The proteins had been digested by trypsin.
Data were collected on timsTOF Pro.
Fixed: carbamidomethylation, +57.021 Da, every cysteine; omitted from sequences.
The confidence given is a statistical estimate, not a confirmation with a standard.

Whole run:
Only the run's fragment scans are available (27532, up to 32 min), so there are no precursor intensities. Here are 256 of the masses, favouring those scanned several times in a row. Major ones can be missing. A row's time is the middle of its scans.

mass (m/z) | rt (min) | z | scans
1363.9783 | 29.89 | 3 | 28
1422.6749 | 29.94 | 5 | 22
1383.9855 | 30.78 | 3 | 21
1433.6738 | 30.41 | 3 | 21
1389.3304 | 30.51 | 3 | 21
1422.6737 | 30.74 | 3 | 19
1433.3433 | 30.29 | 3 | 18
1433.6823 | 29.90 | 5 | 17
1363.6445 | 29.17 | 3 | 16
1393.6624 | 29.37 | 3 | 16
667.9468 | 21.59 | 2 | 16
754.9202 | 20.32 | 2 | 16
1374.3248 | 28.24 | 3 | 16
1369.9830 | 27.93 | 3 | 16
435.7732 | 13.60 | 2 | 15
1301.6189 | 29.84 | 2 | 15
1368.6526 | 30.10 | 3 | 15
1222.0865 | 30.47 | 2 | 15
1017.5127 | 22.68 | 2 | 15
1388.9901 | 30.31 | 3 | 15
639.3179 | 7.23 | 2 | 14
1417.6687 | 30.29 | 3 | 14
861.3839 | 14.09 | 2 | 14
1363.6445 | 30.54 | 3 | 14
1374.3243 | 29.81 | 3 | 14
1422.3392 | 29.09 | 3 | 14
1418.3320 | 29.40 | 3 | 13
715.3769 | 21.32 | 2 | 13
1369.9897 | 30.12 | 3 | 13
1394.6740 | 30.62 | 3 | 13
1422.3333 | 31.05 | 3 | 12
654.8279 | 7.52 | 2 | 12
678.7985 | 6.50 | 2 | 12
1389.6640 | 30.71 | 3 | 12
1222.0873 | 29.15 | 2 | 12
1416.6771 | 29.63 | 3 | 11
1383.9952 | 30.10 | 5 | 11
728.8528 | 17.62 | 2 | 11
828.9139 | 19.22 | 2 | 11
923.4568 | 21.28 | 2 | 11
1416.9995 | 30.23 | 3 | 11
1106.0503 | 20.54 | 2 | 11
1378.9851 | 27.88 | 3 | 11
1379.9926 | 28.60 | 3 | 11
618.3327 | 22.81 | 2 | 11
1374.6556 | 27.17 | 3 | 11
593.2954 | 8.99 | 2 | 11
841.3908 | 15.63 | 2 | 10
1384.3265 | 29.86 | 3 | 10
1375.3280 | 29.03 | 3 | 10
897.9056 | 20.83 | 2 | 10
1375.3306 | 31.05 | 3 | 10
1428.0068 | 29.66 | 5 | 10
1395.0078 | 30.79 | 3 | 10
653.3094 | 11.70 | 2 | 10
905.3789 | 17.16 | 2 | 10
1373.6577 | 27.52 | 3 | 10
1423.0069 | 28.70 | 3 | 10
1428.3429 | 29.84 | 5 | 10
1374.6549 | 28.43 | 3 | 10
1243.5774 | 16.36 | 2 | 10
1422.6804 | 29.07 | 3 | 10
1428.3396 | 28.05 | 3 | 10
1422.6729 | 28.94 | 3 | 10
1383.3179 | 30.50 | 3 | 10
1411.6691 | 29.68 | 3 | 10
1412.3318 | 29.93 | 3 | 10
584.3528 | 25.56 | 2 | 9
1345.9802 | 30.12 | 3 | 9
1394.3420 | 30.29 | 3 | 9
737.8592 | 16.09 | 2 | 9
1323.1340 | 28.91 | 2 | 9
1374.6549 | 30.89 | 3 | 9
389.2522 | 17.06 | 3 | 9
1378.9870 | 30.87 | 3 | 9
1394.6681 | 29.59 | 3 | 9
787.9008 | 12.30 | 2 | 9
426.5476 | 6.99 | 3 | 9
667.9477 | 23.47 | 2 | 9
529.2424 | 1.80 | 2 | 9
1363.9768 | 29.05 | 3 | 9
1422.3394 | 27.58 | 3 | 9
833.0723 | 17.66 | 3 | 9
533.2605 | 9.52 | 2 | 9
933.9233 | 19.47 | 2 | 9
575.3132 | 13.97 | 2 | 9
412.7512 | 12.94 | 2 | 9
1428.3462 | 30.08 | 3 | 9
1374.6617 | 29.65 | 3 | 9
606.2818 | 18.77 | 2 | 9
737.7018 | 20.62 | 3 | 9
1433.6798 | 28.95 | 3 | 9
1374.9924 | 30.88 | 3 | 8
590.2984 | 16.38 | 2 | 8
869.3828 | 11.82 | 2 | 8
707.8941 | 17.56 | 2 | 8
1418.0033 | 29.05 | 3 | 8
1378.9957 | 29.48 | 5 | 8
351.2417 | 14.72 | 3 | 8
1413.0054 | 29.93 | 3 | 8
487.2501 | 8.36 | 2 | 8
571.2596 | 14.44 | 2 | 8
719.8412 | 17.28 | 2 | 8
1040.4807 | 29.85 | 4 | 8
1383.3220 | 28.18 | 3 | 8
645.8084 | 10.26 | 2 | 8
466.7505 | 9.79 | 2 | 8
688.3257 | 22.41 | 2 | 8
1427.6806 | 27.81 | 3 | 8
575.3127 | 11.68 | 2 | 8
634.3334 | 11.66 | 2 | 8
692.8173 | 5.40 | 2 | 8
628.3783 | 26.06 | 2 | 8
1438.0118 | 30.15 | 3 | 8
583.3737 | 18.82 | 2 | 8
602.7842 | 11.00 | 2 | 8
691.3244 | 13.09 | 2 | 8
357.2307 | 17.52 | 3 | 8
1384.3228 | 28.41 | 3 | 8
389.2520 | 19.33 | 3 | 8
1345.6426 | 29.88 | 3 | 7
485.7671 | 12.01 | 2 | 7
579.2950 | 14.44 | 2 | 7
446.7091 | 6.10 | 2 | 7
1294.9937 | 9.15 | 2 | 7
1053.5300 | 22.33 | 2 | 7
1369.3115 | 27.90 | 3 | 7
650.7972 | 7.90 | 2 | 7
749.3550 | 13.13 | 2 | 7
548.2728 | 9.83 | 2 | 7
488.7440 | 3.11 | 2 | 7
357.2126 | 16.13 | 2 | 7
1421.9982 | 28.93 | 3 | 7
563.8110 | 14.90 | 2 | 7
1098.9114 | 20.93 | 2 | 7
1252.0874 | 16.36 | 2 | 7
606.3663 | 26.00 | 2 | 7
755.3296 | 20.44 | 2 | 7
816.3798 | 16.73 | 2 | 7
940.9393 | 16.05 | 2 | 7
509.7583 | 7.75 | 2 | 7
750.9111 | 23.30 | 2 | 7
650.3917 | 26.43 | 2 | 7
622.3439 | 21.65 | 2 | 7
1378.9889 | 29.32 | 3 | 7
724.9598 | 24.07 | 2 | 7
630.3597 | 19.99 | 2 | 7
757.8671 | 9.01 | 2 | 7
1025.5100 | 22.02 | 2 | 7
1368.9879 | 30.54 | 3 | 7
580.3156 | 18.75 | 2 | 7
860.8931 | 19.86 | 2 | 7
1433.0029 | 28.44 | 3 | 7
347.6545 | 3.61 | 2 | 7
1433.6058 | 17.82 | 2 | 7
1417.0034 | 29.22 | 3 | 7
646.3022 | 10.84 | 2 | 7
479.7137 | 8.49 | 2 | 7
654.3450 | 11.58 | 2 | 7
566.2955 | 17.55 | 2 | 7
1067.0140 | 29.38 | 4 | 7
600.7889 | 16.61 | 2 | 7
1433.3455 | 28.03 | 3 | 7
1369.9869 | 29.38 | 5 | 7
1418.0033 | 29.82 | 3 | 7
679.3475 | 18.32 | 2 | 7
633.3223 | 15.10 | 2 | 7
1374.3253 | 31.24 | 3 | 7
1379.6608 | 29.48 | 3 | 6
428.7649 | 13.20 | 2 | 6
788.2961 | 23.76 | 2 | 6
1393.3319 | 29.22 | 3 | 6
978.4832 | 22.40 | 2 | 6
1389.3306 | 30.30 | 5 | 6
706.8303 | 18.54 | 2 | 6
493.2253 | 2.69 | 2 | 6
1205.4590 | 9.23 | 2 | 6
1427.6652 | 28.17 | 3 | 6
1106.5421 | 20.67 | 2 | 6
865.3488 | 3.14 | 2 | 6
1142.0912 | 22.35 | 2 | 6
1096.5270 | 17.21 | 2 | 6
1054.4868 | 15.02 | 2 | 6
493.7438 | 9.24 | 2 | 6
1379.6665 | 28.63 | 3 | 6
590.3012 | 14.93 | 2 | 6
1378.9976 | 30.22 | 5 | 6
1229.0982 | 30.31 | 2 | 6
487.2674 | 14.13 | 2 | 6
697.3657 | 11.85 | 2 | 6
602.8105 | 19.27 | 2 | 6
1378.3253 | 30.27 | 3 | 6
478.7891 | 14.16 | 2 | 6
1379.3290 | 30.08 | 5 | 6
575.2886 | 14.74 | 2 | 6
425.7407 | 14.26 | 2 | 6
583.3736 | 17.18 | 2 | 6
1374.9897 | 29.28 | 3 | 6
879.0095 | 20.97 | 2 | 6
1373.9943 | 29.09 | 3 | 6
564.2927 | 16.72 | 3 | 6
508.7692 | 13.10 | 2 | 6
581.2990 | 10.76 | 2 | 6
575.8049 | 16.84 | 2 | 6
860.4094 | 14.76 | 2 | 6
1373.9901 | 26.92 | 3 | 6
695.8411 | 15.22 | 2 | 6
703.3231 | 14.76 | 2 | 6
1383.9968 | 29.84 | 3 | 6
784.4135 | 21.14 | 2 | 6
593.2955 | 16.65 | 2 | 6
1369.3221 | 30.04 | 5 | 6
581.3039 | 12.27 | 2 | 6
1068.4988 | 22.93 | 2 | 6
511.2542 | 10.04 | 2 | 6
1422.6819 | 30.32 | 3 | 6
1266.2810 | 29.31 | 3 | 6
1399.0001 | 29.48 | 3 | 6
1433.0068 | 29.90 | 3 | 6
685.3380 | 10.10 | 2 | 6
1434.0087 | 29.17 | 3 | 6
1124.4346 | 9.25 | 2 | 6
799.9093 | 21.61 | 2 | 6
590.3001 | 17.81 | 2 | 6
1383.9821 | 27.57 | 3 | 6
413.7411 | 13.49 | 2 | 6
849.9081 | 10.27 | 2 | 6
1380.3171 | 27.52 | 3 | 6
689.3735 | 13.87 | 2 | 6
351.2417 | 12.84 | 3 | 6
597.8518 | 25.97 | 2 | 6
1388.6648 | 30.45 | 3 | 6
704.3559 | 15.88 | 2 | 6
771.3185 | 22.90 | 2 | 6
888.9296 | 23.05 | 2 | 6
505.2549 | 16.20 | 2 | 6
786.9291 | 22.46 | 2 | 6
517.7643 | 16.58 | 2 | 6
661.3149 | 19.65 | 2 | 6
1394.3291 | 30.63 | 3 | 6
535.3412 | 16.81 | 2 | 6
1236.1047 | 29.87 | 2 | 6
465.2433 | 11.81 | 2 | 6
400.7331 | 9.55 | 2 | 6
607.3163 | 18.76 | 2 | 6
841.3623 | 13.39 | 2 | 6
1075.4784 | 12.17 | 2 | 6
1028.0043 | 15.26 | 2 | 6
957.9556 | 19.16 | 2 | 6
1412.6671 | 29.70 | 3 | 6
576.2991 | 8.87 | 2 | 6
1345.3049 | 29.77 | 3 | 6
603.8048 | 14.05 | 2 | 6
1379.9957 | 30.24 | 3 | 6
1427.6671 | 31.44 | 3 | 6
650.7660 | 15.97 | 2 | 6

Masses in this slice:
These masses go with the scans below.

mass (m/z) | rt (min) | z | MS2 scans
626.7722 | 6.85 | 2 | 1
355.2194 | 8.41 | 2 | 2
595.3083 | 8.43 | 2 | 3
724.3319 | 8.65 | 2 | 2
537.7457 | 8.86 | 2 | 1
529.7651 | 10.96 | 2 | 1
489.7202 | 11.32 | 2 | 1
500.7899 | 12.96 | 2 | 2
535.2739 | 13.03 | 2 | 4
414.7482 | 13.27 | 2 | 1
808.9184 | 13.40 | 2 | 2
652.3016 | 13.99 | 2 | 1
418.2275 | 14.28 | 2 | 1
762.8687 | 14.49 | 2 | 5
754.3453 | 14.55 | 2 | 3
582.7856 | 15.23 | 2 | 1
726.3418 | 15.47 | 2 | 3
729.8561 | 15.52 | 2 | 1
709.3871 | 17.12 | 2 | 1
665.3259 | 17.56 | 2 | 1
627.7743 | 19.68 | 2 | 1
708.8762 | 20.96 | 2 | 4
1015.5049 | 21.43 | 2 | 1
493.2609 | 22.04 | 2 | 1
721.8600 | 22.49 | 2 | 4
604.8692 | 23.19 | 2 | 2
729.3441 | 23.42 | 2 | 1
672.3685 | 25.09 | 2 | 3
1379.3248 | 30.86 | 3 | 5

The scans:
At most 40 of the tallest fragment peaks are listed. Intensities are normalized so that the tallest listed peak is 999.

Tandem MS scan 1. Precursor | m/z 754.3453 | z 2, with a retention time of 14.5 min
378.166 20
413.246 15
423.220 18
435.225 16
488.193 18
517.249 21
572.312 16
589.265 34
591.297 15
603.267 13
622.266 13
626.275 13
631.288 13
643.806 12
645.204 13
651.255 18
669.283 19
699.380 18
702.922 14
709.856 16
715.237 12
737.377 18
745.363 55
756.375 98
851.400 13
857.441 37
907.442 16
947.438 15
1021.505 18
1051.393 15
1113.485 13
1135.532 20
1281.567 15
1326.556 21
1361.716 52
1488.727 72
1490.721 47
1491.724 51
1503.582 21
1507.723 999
Best hit: DKEDYTPYTFTK, probability 0.55
Marked peaks: 488.193 (b4) | 622.266 (b10-17^2) | 651.255 (b5) | 857.441 (y7) | 1113.485 (b9) | 1135.532 (y9)

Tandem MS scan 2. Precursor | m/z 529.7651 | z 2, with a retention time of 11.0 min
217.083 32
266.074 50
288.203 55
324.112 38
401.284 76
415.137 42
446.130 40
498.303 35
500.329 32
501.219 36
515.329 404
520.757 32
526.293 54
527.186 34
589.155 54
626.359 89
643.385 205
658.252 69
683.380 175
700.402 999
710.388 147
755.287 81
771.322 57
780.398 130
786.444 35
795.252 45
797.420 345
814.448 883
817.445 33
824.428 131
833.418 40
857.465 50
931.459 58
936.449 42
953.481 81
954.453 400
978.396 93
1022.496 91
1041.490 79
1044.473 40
Best hit: DENGQNLIR, probability 0.99
Marked peaks: 217.083 (a2) | 288.203 (y2) | 401.284 (y3) | 498.303 (y4-17) | 515.329 (y4) | 520.757 (prec-18^2) | 626.359 (y5-17) | 643.385 (y5) | 683.380 (y6-17) | 700.402 (y6) | 771.322 (b7) | 797.420 (y7-17) | 814.448 (y7)

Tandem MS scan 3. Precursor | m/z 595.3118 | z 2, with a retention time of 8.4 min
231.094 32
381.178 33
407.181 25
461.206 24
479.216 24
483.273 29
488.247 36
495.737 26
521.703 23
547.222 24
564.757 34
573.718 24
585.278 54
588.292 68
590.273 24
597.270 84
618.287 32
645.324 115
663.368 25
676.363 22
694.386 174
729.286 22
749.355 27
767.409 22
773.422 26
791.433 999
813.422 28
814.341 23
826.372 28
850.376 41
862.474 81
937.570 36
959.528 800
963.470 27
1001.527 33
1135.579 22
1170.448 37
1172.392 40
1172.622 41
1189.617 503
Best hit: TEPAPPEHAIK, probability 0.90
Marked peaks: 231.094 (b2) | 381.178 (b4-18) | 694.386 (y6) | 773.422 (y7-18) | 791.433 (y7) | 862.474 (y8) | 959.528 (y9) | 1189.617 (prec)

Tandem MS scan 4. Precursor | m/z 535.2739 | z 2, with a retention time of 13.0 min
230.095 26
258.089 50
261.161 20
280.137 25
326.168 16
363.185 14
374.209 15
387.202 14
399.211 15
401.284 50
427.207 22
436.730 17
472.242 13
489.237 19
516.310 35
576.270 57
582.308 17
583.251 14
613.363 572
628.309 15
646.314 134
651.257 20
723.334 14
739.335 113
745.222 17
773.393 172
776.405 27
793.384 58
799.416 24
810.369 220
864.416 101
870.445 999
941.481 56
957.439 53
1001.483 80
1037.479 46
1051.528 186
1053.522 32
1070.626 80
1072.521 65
Best hit: QAPCPDIIR, probability 0.99
Marked peaks: 230.095 (internal-PC-28) | 258.089 (internal-PC) | 326.168 (internal-PDI) | 387.202 (y6^2) | 401.284 (y3) | 516.310 (y4) | 583.251 (internal-PCPDI) | 613.363 (y5) | 651.257 (b6-18) | 773.393 (y6) | 870.445 (y7) | 941.481 (y8)

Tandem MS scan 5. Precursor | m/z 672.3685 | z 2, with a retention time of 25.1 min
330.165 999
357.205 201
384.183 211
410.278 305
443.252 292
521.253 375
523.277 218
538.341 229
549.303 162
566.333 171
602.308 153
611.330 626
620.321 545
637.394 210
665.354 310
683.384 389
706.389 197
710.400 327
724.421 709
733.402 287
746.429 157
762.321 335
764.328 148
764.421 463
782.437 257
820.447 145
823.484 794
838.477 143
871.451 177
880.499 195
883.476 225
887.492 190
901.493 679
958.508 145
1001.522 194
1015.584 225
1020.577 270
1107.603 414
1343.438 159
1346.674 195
Best hit: SLELPAIVGTGSVT, probability 0.90
Marked peaks: 330.165 (b3) | 443.252 (b4) | 521.253 (y6) | 602.308 (y7-18) | 611.330 (b6) | 620.321 (y7) | 724.421 (b7) | 733.402 (y8) | 823.484 (b8) | 880.499 (b9) | 883.476 (y10-18) | 901.493 (y10) | 1020.577 (b11-18) | 1107.603 (b12-18)

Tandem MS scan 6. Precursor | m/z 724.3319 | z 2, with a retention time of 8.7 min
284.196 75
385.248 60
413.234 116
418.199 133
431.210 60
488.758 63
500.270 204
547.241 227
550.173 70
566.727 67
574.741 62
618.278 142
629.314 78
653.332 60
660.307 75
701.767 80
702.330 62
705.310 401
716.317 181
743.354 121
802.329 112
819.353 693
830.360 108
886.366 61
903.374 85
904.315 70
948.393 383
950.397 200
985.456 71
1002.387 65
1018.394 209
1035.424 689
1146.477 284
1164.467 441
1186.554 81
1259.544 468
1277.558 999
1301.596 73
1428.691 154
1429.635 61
Best hit: AVIESENSAERDQ, probability 0.99
Marked peaks: 284.196 (b3) | 413.234 (b4) | 418.199 (y3) | 500.270 (b5) | 547.241 (y4) | 618.278 (y5) | 629.314 (b6) | 705.310 (y6) | 743.354 (b7) | 802.329 (y7-17) | 819.353 (y7) | 948.393 (y8) | 1018.394 (y9-17) | 1035.424 (y9) | 1146.477 (y10-18) | 1164.467 (y10) | 1186.554 (b11) | 1259.544 (y11-18) | 1277.558 (y11) | 1301.596 (b12)

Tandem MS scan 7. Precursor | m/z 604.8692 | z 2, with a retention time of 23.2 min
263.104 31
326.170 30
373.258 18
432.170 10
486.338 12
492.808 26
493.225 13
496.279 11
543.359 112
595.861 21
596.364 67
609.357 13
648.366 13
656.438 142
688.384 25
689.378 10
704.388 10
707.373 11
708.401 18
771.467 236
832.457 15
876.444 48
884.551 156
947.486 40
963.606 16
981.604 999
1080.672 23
Best hit: QVPLDLGLVVR, probability 0.99
Marked peaks: 326.170 (internal-PLD) | 373.258 (y3) | 486.338 (y4) | 543.359 (y5) | 595.861 (prec-18^2) | 609.357 (internal-PLDLGL) | 648.366 (b6-18) | 656.438 (y6) | 771.467 (y7) | 884.551 (y8) | 981.604 (y9) | 1080.672 (y10)

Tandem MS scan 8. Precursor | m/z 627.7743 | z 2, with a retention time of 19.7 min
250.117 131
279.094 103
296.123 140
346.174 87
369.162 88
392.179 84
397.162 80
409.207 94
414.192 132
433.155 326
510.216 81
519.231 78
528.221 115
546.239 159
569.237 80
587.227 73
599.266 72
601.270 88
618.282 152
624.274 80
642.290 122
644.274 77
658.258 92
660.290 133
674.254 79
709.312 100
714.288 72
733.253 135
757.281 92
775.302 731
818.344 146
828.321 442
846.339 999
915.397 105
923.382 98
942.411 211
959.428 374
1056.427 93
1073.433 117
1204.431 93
Best hit: TSEDINDALNY, probability 0.99
Marked peaks: 279.094 (y2-17) | 296.123 (y2) | 392.179 (y3-17) | 409.207 (y3) | 433.155 (b4) | 546.239 (b5) | 709.312 (y6) | 775.302 (b7) | 818.344 (a8) | 846.339 (b8) | 959.428 (b9)

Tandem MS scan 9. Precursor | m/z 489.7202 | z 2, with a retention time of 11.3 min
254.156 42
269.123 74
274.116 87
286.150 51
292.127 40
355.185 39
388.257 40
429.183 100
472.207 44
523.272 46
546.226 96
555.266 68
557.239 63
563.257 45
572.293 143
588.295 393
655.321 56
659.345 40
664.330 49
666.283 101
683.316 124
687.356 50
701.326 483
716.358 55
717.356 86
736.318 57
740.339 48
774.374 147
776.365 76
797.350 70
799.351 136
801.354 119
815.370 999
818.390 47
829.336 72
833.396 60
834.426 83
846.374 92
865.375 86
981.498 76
Best hit: YNERPWGG, probability 0.99
Marked peaks: 254.156 (internal-RP) | 286.150 (internal-ER) | 546.226 (b4-17) | 555.266 (y5-17) | 563.257 (b4) | 572.293 (y5) | 683.316 (y6-18) | 701.326 (y6) | 797.350 (y7-18) | 815.370 (y7) | 818.390 (a6) | 846.374 (b6)

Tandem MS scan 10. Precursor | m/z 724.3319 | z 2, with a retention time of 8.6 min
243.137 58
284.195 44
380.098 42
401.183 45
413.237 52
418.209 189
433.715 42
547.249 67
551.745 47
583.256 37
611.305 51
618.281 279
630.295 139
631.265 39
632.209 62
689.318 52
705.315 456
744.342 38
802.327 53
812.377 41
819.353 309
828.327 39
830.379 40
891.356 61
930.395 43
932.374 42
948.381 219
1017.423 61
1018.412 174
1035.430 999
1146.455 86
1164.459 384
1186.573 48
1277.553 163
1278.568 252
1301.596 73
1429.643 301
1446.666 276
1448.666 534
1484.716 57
The same precursor as scan 6 and at about the same time. Recurring here: that scan's y4, y5, y6, y7, y8, y9, y10 and y11.
Best hit: AVIESENSAERDQ, probability 0.99
Marked peaks: 284.195 (b3) | 401.183 (y3-17) | 413.237 (b4) | 418.209 (y3) | 547.249 (y4) | 611.305 (b6-18) | 618.281 (y5) | 705.315 (y6) | 802.327 (y7-17) | 812.377 (b8-18) | 819.353 (y7) | 830.379 (b8) | 930.395 (y8-18) | 948.381 (y8) | 1017.423 (y9-18) | 1018.412 (y9-17) | 1035.430 (y9) | 1146.455 (y10-18) | 1164.459 (y10) | 1186.573 (b11) | 1277.553 (y11) | 1301.596 (b12)

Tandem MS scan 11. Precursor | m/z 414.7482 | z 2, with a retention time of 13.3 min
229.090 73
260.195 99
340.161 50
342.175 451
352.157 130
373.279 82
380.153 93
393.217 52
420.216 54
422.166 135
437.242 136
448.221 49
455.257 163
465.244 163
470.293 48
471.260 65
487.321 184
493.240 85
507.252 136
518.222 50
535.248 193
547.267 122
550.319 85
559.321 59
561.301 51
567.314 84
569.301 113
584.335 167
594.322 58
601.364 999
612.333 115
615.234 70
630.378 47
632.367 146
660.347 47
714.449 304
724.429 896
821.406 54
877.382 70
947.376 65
Best hit: NLNNLIK, probability 0.99
Marked peaks: 229.090 (internal-NN) | 260.195 (y2) | 342.175 (b3) | 373.279 (y3) | 455.257 (internal-LNNL) | 470.293 (y4-17) | 487.321 (y4) | 569.301 (b5) | 584.335 (y5-17) | 601.364 (y5) | 714.449 (y6)

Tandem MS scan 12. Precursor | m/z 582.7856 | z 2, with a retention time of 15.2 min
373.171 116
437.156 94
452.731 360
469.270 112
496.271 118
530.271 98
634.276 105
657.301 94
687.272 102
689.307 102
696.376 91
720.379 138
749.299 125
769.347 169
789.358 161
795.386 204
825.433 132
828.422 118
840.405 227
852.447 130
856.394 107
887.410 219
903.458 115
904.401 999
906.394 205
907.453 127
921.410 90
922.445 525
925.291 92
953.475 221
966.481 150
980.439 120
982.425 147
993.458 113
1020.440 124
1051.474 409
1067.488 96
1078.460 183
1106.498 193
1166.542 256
Best hit: unassigned

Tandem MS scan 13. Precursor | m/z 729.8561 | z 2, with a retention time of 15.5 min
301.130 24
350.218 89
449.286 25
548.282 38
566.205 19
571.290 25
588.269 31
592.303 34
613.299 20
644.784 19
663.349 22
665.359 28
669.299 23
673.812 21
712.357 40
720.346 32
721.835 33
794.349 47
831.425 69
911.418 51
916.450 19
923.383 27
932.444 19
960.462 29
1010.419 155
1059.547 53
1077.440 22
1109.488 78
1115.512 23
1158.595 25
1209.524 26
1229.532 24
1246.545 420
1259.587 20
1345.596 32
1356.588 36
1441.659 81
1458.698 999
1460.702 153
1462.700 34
Best hit: LVHVSEMDWTNK, probability 0.99
Marked peaks: 350.218 (b3) | 449.286 (b4) | 548.282 (y4) | 665.359 (b6) | 794.349 (y6) | 911.418 (b8) | 923.383 (y7) | 1010.419 (y8) | 1109.488 (y9) | 1229.532 (y10-17) | 1246.545 (y10) | 1345.596 (y11) | 1458.698 (prec)

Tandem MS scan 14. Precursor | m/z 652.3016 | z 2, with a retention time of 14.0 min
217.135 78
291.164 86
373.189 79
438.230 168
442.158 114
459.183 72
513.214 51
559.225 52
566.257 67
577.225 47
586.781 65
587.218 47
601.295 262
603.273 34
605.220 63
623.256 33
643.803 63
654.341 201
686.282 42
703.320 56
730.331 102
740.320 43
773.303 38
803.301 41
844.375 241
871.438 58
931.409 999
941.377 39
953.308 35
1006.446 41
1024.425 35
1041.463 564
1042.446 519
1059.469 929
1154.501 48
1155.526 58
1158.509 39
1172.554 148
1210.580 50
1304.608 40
Best hit: MLQSNEYFSGK, probability 0.99
Marked peaks: 217.135 (a2) | 291.164 (y3) | 373.189 (b3) | 438.230 (y4) | 459.183 (internal-QSNE) | 586.781 (y10^2) | 601.295 (y5) | 686.282 (b6-17) | 730.331 (y6) | 844.375 (y7) | 931.409 (y8) | 1041.463 (y9-18) | 1042.446 (y9-17) | 1059.469 (y9) | 1155.526 (y10-17) | 1172.554 (y10)

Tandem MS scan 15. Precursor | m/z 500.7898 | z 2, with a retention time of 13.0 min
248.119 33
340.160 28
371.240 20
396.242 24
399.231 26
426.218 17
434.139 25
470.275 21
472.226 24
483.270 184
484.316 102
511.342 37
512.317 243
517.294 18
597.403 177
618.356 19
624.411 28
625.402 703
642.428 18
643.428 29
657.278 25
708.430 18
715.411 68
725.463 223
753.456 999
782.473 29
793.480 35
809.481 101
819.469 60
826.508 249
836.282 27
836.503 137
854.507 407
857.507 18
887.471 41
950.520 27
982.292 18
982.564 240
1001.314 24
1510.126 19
Best hit: LREILQTQ, probability 0.95
Marked peaks: 371.240 (a3) | 399.231 (b3) | 512.317 (b4) | 597.403 (a5) | 625.402 (b5) | 725.463 (a6) | 753.456 (b6) | 826.508 (a7) | 836.503 (b7-18) | 854.507 (b7)

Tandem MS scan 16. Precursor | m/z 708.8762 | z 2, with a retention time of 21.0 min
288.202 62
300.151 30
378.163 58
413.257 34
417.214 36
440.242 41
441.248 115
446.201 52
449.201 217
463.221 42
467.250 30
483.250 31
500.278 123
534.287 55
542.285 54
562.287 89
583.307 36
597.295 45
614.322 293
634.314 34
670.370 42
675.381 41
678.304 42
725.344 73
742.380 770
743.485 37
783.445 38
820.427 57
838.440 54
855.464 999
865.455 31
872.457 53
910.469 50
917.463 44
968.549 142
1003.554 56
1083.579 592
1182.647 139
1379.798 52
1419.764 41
Best hit: AYVDILQNPDIR, probability 0.99
Marked peaks: 288.202 (y2) | 378.163 (internal-YVD) | 449.201 (b4) | 483.250 (y4-17) | 500.278 (y4) | 534.287 (a5) | 542.285 (y9^2) | 562.287 (b5) | 583.307 (y10-17^2) | 597.295 (y5-17) | 614.322 (y5) | 675.381 (b6) | 725.344 (y6-17) | 742.380 (y6) | 838.440 (y7-17) | 855.464 (y7) | 917.463 (b8) | 968.549 (y8) | 1083.579 (y9) | 1182.647 (y10)

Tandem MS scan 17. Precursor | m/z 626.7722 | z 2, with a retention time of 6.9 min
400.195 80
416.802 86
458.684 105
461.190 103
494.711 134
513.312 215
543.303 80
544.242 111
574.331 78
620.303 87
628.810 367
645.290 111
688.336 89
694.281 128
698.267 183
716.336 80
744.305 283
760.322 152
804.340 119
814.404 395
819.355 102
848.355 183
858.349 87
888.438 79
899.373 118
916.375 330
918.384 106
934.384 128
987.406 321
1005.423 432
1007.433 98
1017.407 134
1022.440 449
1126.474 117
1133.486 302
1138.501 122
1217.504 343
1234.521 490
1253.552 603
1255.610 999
Best hit: FASTHTDSSAQT, probability 0.99
Marked peaks: 458.684 (b9-18^2) | 544.242 (b5) | 645.290 (b6) | 760.322 (b7) | 916.375 (b9-18) | 934.384 (b9) | 987.406 (b10-18) | 1005.423 (b10) | 1017.407 (y10-17) | 1133.486 (b11)

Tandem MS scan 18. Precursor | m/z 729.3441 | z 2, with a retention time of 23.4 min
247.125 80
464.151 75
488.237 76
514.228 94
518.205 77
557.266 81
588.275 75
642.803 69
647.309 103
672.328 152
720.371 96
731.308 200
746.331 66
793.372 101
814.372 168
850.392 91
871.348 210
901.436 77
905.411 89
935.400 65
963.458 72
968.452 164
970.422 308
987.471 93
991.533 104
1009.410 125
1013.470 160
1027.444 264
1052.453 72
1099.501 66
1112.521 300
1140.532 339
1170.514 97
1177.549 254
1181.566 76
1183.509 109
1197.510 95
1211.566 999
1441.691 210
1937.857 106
Best hit: GLADDDHFVGLAID, probability 0.80
Marked peaks: 247.125 (y2) | 514.228 (b10^2) | 871.348 (b8) | 970.422 (b9) | 1027.444 (b10) | 1140.532 (b11) | 1211.566 (b12)

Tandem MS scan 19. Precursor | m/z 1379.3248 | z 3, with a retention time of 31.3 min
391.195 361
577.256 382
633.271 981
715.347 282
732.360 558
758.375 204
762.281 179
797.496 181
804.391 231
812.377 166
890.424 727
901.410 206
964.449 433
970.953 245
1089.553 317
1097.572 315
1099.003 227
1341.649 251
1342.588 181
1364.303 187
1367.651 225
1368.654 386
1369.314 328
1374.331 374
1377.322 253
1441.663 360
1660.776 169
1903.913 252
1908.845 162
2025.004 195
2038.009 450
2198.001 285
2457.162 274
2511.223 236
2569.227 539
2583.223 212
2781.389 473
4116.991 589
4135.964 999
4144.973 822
Best hit: none found

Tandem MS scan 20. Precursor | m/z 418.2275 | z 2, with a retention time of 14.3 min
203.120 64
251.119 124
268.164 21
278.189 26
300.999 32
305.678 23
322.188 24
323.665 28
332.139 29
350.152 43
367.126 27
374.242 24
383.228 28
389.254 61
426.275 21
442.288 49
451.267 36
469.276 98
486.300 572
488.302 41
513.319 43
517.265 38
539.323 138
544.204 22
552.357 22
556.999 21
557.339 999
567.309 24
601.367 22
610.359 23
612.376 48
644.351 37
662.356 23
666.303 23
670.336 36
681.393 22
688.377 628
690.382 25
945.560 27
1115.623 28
Best hit: FMAPLTR, probability 0.98
Marked peaks: 251.119 (a2) | 332.139 (b3-18) | 350.152 (b3) | 383.228 (internal-APLT) | 389.254 (y3) | 469.276 (y4-17) | 486.300 (y4) | 539.323 (y5-18) | 557.339 (y5) | 688.377 (y6)

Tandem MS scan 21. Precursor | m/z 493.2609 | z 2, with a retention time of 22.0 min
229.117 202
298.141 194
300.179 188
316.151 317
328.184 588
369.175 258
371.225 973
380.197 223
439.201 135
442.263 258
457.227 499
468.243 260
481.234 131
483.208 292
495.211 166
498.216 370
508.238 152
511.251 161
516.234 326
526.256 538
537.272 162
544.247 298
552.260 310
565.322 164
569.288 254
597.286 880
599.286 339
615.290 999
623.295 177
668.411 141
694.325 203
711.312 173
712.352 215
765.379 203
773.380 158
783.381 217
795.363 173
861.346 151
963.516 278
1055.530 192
Best hit: DLVESAPAAL, probability 0.99
Marked peaks: 229.117 (b2) | 328.184 (b3) | 371.225 (y4) | 442.263 (y5) | 457.227 (b4) | 597.286 (b6-18) | 615.290 (b6) | 694.325 (b7-18) | 712.352 (b7) | 765.379 (b8-18) | 783.381 (b8)

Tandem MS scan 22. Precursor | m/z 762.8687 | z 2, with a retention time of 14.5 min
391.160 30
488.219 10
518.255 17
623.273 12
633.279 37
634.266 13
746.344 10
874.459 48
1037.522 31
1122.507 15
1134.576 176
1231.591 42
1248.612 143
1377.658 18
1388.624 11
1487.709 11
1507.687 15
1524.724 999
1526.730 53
Best hit: FENPYLKDDVER, probability 0.99
Marked peaks: 391.160 (b3) | 518.255 (y4) | 633.279 (y5) | 746.344 (b6-18) | 874.459 (y7) | 1037.522 (y8) | 1122.507 (b9) | 1134.576 (y9) | 1231.591 (y10-17) | 1248.612 (y10) | 1377.658 (y11) | 1524.724 (prec)

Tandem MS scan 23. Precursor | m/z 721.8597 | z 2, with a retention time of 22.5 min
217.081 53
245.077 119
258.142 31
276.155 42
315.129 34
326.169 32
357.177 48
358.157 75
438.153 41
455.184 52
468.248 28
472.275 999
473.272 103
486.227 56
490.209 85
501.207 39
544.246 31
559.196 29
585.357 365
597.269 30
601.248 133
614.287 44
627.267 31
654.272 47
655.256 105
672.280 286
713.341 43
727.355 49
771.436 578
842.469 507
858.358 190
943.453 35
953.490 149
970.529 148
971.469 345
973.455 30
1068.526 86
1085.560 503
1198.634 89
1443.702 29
Best hit: DELDQAWLPVEK, probability 0.99
Marked peaks: 217.081 (a2) | 245.077 (b2) | 258.142 (y2-18) | 276.155 (y2) | 315.129 (internal-DQA) | 326.169 (internal-PVE) | 357.177 (internal-LDQ) | 358.157 (b3) | 455.184 (b4-18) | 472.275 (y4) | 501.207 (internal-DQAW) | 585.357 (y5) | 601.248 (b5) | 654.272 (b6-18) | 655.256 (b6-17) | 672.280 (b6) | 713.341 (prec-17^2) | 771.436 (y6) | 842.469 (y7) | 858.358 (b7) | 953.490 (y8-17) | 970.529 (y8) | 1068.526 (y9-17) | 1085.560 (y9) | 1198.634 (y10)

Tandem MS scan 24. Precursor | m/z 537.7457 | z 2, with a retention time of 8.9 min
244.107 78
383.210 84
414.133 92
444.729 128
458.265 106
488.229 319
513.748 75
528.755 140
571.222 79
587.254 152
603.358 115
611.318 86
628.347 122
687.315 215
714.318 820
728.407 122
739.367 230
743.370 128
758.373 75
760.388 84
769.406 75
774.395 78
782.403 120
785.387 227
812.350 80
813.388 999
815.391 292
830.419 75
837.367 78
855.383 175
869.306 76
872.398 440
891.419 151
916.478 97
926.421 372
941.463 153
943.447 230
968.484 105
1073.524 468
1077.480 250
Best hit: MAERPEVQD, probability 0.99
Marked peaks: 488.229 (b4) | 714.318 (b6) | 743.370 (y6) | 813.388 (b7) | 855.383 (y7-17) | 872.398 (y7) | 926.421 (y8-17) | 941.463 (b8) | 943.447 (y8)

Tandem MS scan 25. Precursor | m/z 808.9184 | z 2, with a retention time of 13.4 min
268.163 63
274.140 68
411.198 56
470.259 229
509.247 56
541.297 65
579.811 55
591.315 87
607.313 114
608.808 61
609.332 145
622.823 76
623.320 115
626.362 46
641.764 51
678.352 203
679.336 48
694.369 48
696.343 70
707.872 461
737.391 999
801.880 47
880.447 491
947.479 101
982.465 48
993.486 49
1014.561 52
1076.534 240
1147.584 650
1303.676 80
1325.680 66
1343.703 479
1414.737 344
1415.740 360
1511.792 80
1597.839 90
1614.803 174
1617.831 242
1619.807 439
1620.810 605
Best hit: ISHASLQPGGQAPVAPS, probability 0.99
Marked peaks: 268.163 (internal-APV) | 274.140 (y3) | 411.198 (internal-PGGQA) | 470.259 (y5) | 541.297 (y6) | 609.332 (b6) | 622.823 (b13^2) | 623.320 (b13^2+i) | 707.872 (b15^2) | 737.391 (b7) | 880.447 (y10) | 1076.534 (b11) | 1147.584 (b12) | 1325.680 (b14-18) | 1343.703 (b14) | 1414.737 (b15) | 1415.740 (b15+i) | 1511.792 (b16)

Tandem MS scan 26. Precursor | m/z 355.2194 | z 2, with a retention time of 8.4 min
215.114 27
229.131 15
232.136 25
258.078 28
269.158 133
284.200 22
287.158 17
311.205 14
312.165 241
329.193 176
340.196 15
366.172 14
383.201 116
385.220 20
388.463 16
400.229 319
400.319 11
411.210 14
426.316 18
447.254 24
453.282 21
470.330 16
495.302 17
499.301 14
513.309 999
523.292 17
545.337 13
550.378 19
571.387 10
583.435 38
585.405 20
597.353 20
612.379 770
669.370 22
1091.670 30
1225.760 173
Best hit: PVIAPGR, probability 0.99
Marked peaks: 215.114 (y2-17) | 232.136 (y2) | 312.165 (y3-17) | 329.193 (y3) | 383.201 (y4-17) | 400.229 (y4) | 513.309 (y5) | 612.379 (y6)

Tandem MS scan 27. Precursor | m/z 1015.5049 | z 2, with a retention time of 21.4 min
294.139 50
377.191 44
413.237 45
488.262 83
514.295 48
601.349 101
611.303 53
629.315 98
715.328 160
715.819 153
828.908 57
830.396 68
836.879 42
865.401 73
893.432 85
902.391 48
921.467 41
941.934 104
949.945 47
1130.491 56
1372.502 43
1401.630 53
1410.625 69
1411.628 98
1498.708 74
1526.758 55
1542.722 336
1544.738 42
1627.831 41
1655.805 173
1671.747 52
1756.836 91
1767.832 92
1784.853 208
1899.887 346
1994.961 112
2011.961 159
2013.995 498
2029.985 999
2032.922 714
Best hit: AVIESENSAERDQLLENL, probability 0.90
Marked peaks: 413.237 (b4) | 488.262 (y4) | 601.349 (y5) | 611.303 (b6-18) | 629.315 (b6) | 715.328 (b13^2) | 830.396 (b8) | 865.401 (y15-17^2) | 949.945 (b17^2) | 1411.628 (b13-18) | 1542.722 (b14) | 1655.805 (b15) | 1767.832 (b16-17) | 1784.853 (b16) | 2029.985 (prec)

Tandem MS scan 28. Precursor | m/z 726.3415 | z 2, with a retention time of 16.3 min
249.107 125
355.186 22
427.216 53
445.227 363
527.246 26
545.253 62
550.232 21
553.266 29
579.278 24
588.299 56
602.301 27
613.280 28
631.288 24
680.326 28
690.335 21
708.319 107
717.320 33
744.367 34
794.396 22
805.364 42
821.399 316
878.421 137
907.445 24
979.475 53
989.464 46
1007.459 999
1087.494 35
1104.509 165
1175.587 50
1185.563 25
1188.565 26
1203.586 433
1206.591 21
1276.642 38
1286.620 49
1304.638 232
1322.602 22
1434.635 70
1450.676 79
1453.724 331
Best hit: KTAEDYLGEPVTE, probability 0.99
Marked peaks: 249.107 (y2) | 427.216 (y4-18) | 445.227 (y4) | 527.246 (b5-18) | 545.253 (b5) | 602.301 (b11^2) | 613.280 (y6-18) | 631.288 (y6) | 680.326 (a6) | 708.319 (b6) | 744.367 (y7) | 821.399 (b7) | 878.421 (b8) | 907.445 (y8) | 979.475 (a9) | 989.464 (b9-18) | 1007.459 (b9) | 1087.494 (b10-17) | 1104.509 (b10) | 1175.587 (a11) | 1185.563 (b11-18) | 1203.586 (b11) | 1276.642 (a12) | 1286.620 (b12-18) | 1304.638 (b12)

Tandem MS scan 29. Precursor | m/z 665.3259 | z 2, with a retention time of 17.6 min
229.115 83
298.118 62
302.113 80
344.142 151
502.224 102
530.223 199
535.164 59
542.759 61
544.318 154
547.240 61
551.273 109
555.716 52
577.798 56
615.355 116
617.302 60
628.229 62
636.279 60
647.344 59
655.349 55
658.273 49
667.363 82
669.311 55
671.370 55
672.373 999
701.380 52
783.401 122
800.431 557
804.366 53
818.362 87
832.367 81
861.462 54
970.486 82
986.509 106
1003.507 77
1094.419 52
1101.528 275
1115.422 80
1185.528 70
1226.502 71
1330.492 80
Best hit: DIDWQGAQQIR, probability 0.99
Marked peaks: 229.115 (b2) | 302.113 (internal-DW) | 344.142 (b3) | 502.224 (a4) | 530.223 (b4) | 542.759 (y9-17^2) | 544.318 (y4) | 551.273 (y9^2) | 615.355 (y5) | 655.349 (y6-17) | 658.273 (b5) | 672.373 (y6) | 783.401 (y7-17) | 800.431 (y7) | 986.509 (y8) | 1101.528 (y9)

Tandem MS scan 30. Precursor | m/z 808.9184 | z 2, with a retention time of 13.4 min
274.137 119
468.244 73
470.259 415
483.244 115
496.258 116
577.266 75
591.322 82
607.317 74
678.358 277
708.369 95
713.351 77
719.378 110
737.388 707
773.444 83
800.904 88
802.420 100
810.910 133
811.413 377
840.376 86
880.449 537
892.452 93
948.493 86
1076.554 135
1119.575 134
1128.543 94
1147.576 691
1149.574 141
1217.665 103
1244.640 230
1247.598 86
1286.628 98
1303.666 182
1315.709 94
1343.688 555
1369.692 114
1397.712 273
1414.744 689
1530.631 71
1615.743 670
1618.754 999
Same precursor as scan 25 and at about the same time. The peaks in common include scan 25's b7, b11, b12, b14, b15, y3, y5 and y10.
Best hit: ISHASLQPGGQAPVAPS, probability 0.99
Marked peaks: 274.137 (y3) | 470.259 (y5) | 496.258 (b5) | 591.322 (b6-18) | 708.369 (y8-18) | 719.378 (b7-18) | 737.388 (b7) | 880.449 (y10) | 948.493 (b10) | 1076.554 (b11) | 1147.576 (b12) | 1244.640 (b13) | 1315.709 (a14) | 1343.688 (b14) | 1397.712 (b15-17) | 1414.744 (b15)

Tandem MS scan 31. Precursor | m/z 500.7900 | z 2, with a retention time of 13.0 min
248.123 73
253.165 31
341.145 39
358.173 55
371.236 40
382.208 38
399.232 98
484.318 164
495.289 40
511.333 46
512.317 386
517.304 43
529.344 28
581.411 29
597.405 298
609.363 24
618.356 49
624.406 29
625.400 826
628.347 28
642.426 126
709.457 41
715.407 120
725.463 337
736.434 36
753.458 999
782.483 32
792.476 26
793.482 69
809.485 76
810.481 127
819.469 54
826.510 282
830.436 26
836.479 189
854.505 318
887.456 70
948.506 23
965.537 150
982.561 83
The same precursor as scan 15 and at about the same time. Recurring here: scan 15's b3, b4, b5, b6 and b7.
Best hit: LREILQTQ, probability 0.99
Marked peaks: 248.123 (y2) | 253.165 (b2-17) | 358.173 (y3-18) | 371.236 (a3) | 382.208 (b3-17) | 399.232 (b3) | 484.318 (a4) | 495.289 (b4-17) | 512.317 (b4) | 597.405 (a5) | 625.400 (b5) | 725.463 (a6) | 736.434 (b6-17) | 753.458 (b6) | 826.510 (a7) | 854.505 (b7)

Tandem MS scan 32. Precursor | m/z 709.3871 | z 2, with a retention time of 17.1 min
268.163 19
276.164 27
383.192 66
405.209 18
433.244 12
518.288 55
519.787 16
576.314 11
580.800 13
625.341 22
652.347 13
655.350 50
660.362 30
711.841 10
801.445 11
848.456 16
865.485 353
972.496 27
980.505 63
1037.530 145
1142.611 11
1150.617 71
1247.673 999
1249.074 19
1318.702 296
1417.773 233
Best hit: VAPLGDPIHIETR, probability 0.99
Marked peaks: 268.163 (b3) | 276.164 (y2) | 383.192 (internal-PLGD) | 405.209 (y3) | 433.244 (y7^2) | 518.288 (y4) | 655.350 (y5) | 848.456 (y7-17) | 865.485 (y7) | 980.505 (y8) | 1037.530 (y9) | 1142.611 (b11) | 1150.617 (y10) | 1247.673 (y11) | 1318.702 (y12) | 1417.773 (prec)

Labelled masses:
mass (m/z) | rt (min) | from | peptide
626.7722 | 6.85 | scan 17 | FASTHTDSSAQT
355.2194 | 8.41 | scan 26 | PVIAPGR
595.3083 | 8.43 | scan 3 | TEPAPPEHAIK
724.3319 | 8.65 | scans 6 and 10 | AVIESENSAERDQ
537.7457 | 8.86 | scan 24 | MAERPEVQD
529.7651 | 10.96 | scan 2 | DENGQNLIR
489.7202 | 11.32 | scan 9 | YNERPWGG
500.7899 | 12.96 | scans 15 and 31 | LREILQTQ
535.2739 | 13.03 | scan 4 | QAPCPDIIR
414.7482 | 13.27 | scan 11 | NLNNLIK
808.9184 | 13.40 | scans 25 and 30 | ISHASLQPGGQAPVAPS
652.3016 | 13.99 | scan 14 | MLQSNEYFSGK
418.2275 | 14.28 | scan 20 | FMAPLTR
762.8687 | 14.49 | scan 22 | FENPYLKDDVER
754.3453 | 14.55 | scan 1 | DKEDYTPYTFTK (uncertain)
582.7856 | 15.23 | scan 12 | unlabelled
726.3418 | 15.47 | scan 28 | KTAEDYLGEPVTE
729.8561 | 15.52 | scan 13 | LVHVSEMDWTNK
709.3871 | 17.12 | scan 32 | VAPLGDPIHIETR
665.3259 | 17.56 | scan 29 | DIDWQGAQQIR
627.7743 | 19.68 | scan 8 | TSEDINDALNY
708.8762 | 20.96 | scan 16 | AYVDILQNPDIR
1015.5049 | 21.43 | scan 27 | AVIESENSAERDQLLENL
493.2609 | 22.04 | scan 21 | DLVESAPAAL
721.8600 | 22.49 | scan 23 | DELDQAWLPVEK
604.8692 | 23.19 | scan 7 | QVPLDLGLVVR
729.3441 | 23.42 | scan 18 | GLADDDHFVGLAID (uncertain)
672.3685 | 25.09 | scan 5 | SLELPAIVGTGSVT
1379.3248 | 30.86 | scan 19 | unlabelled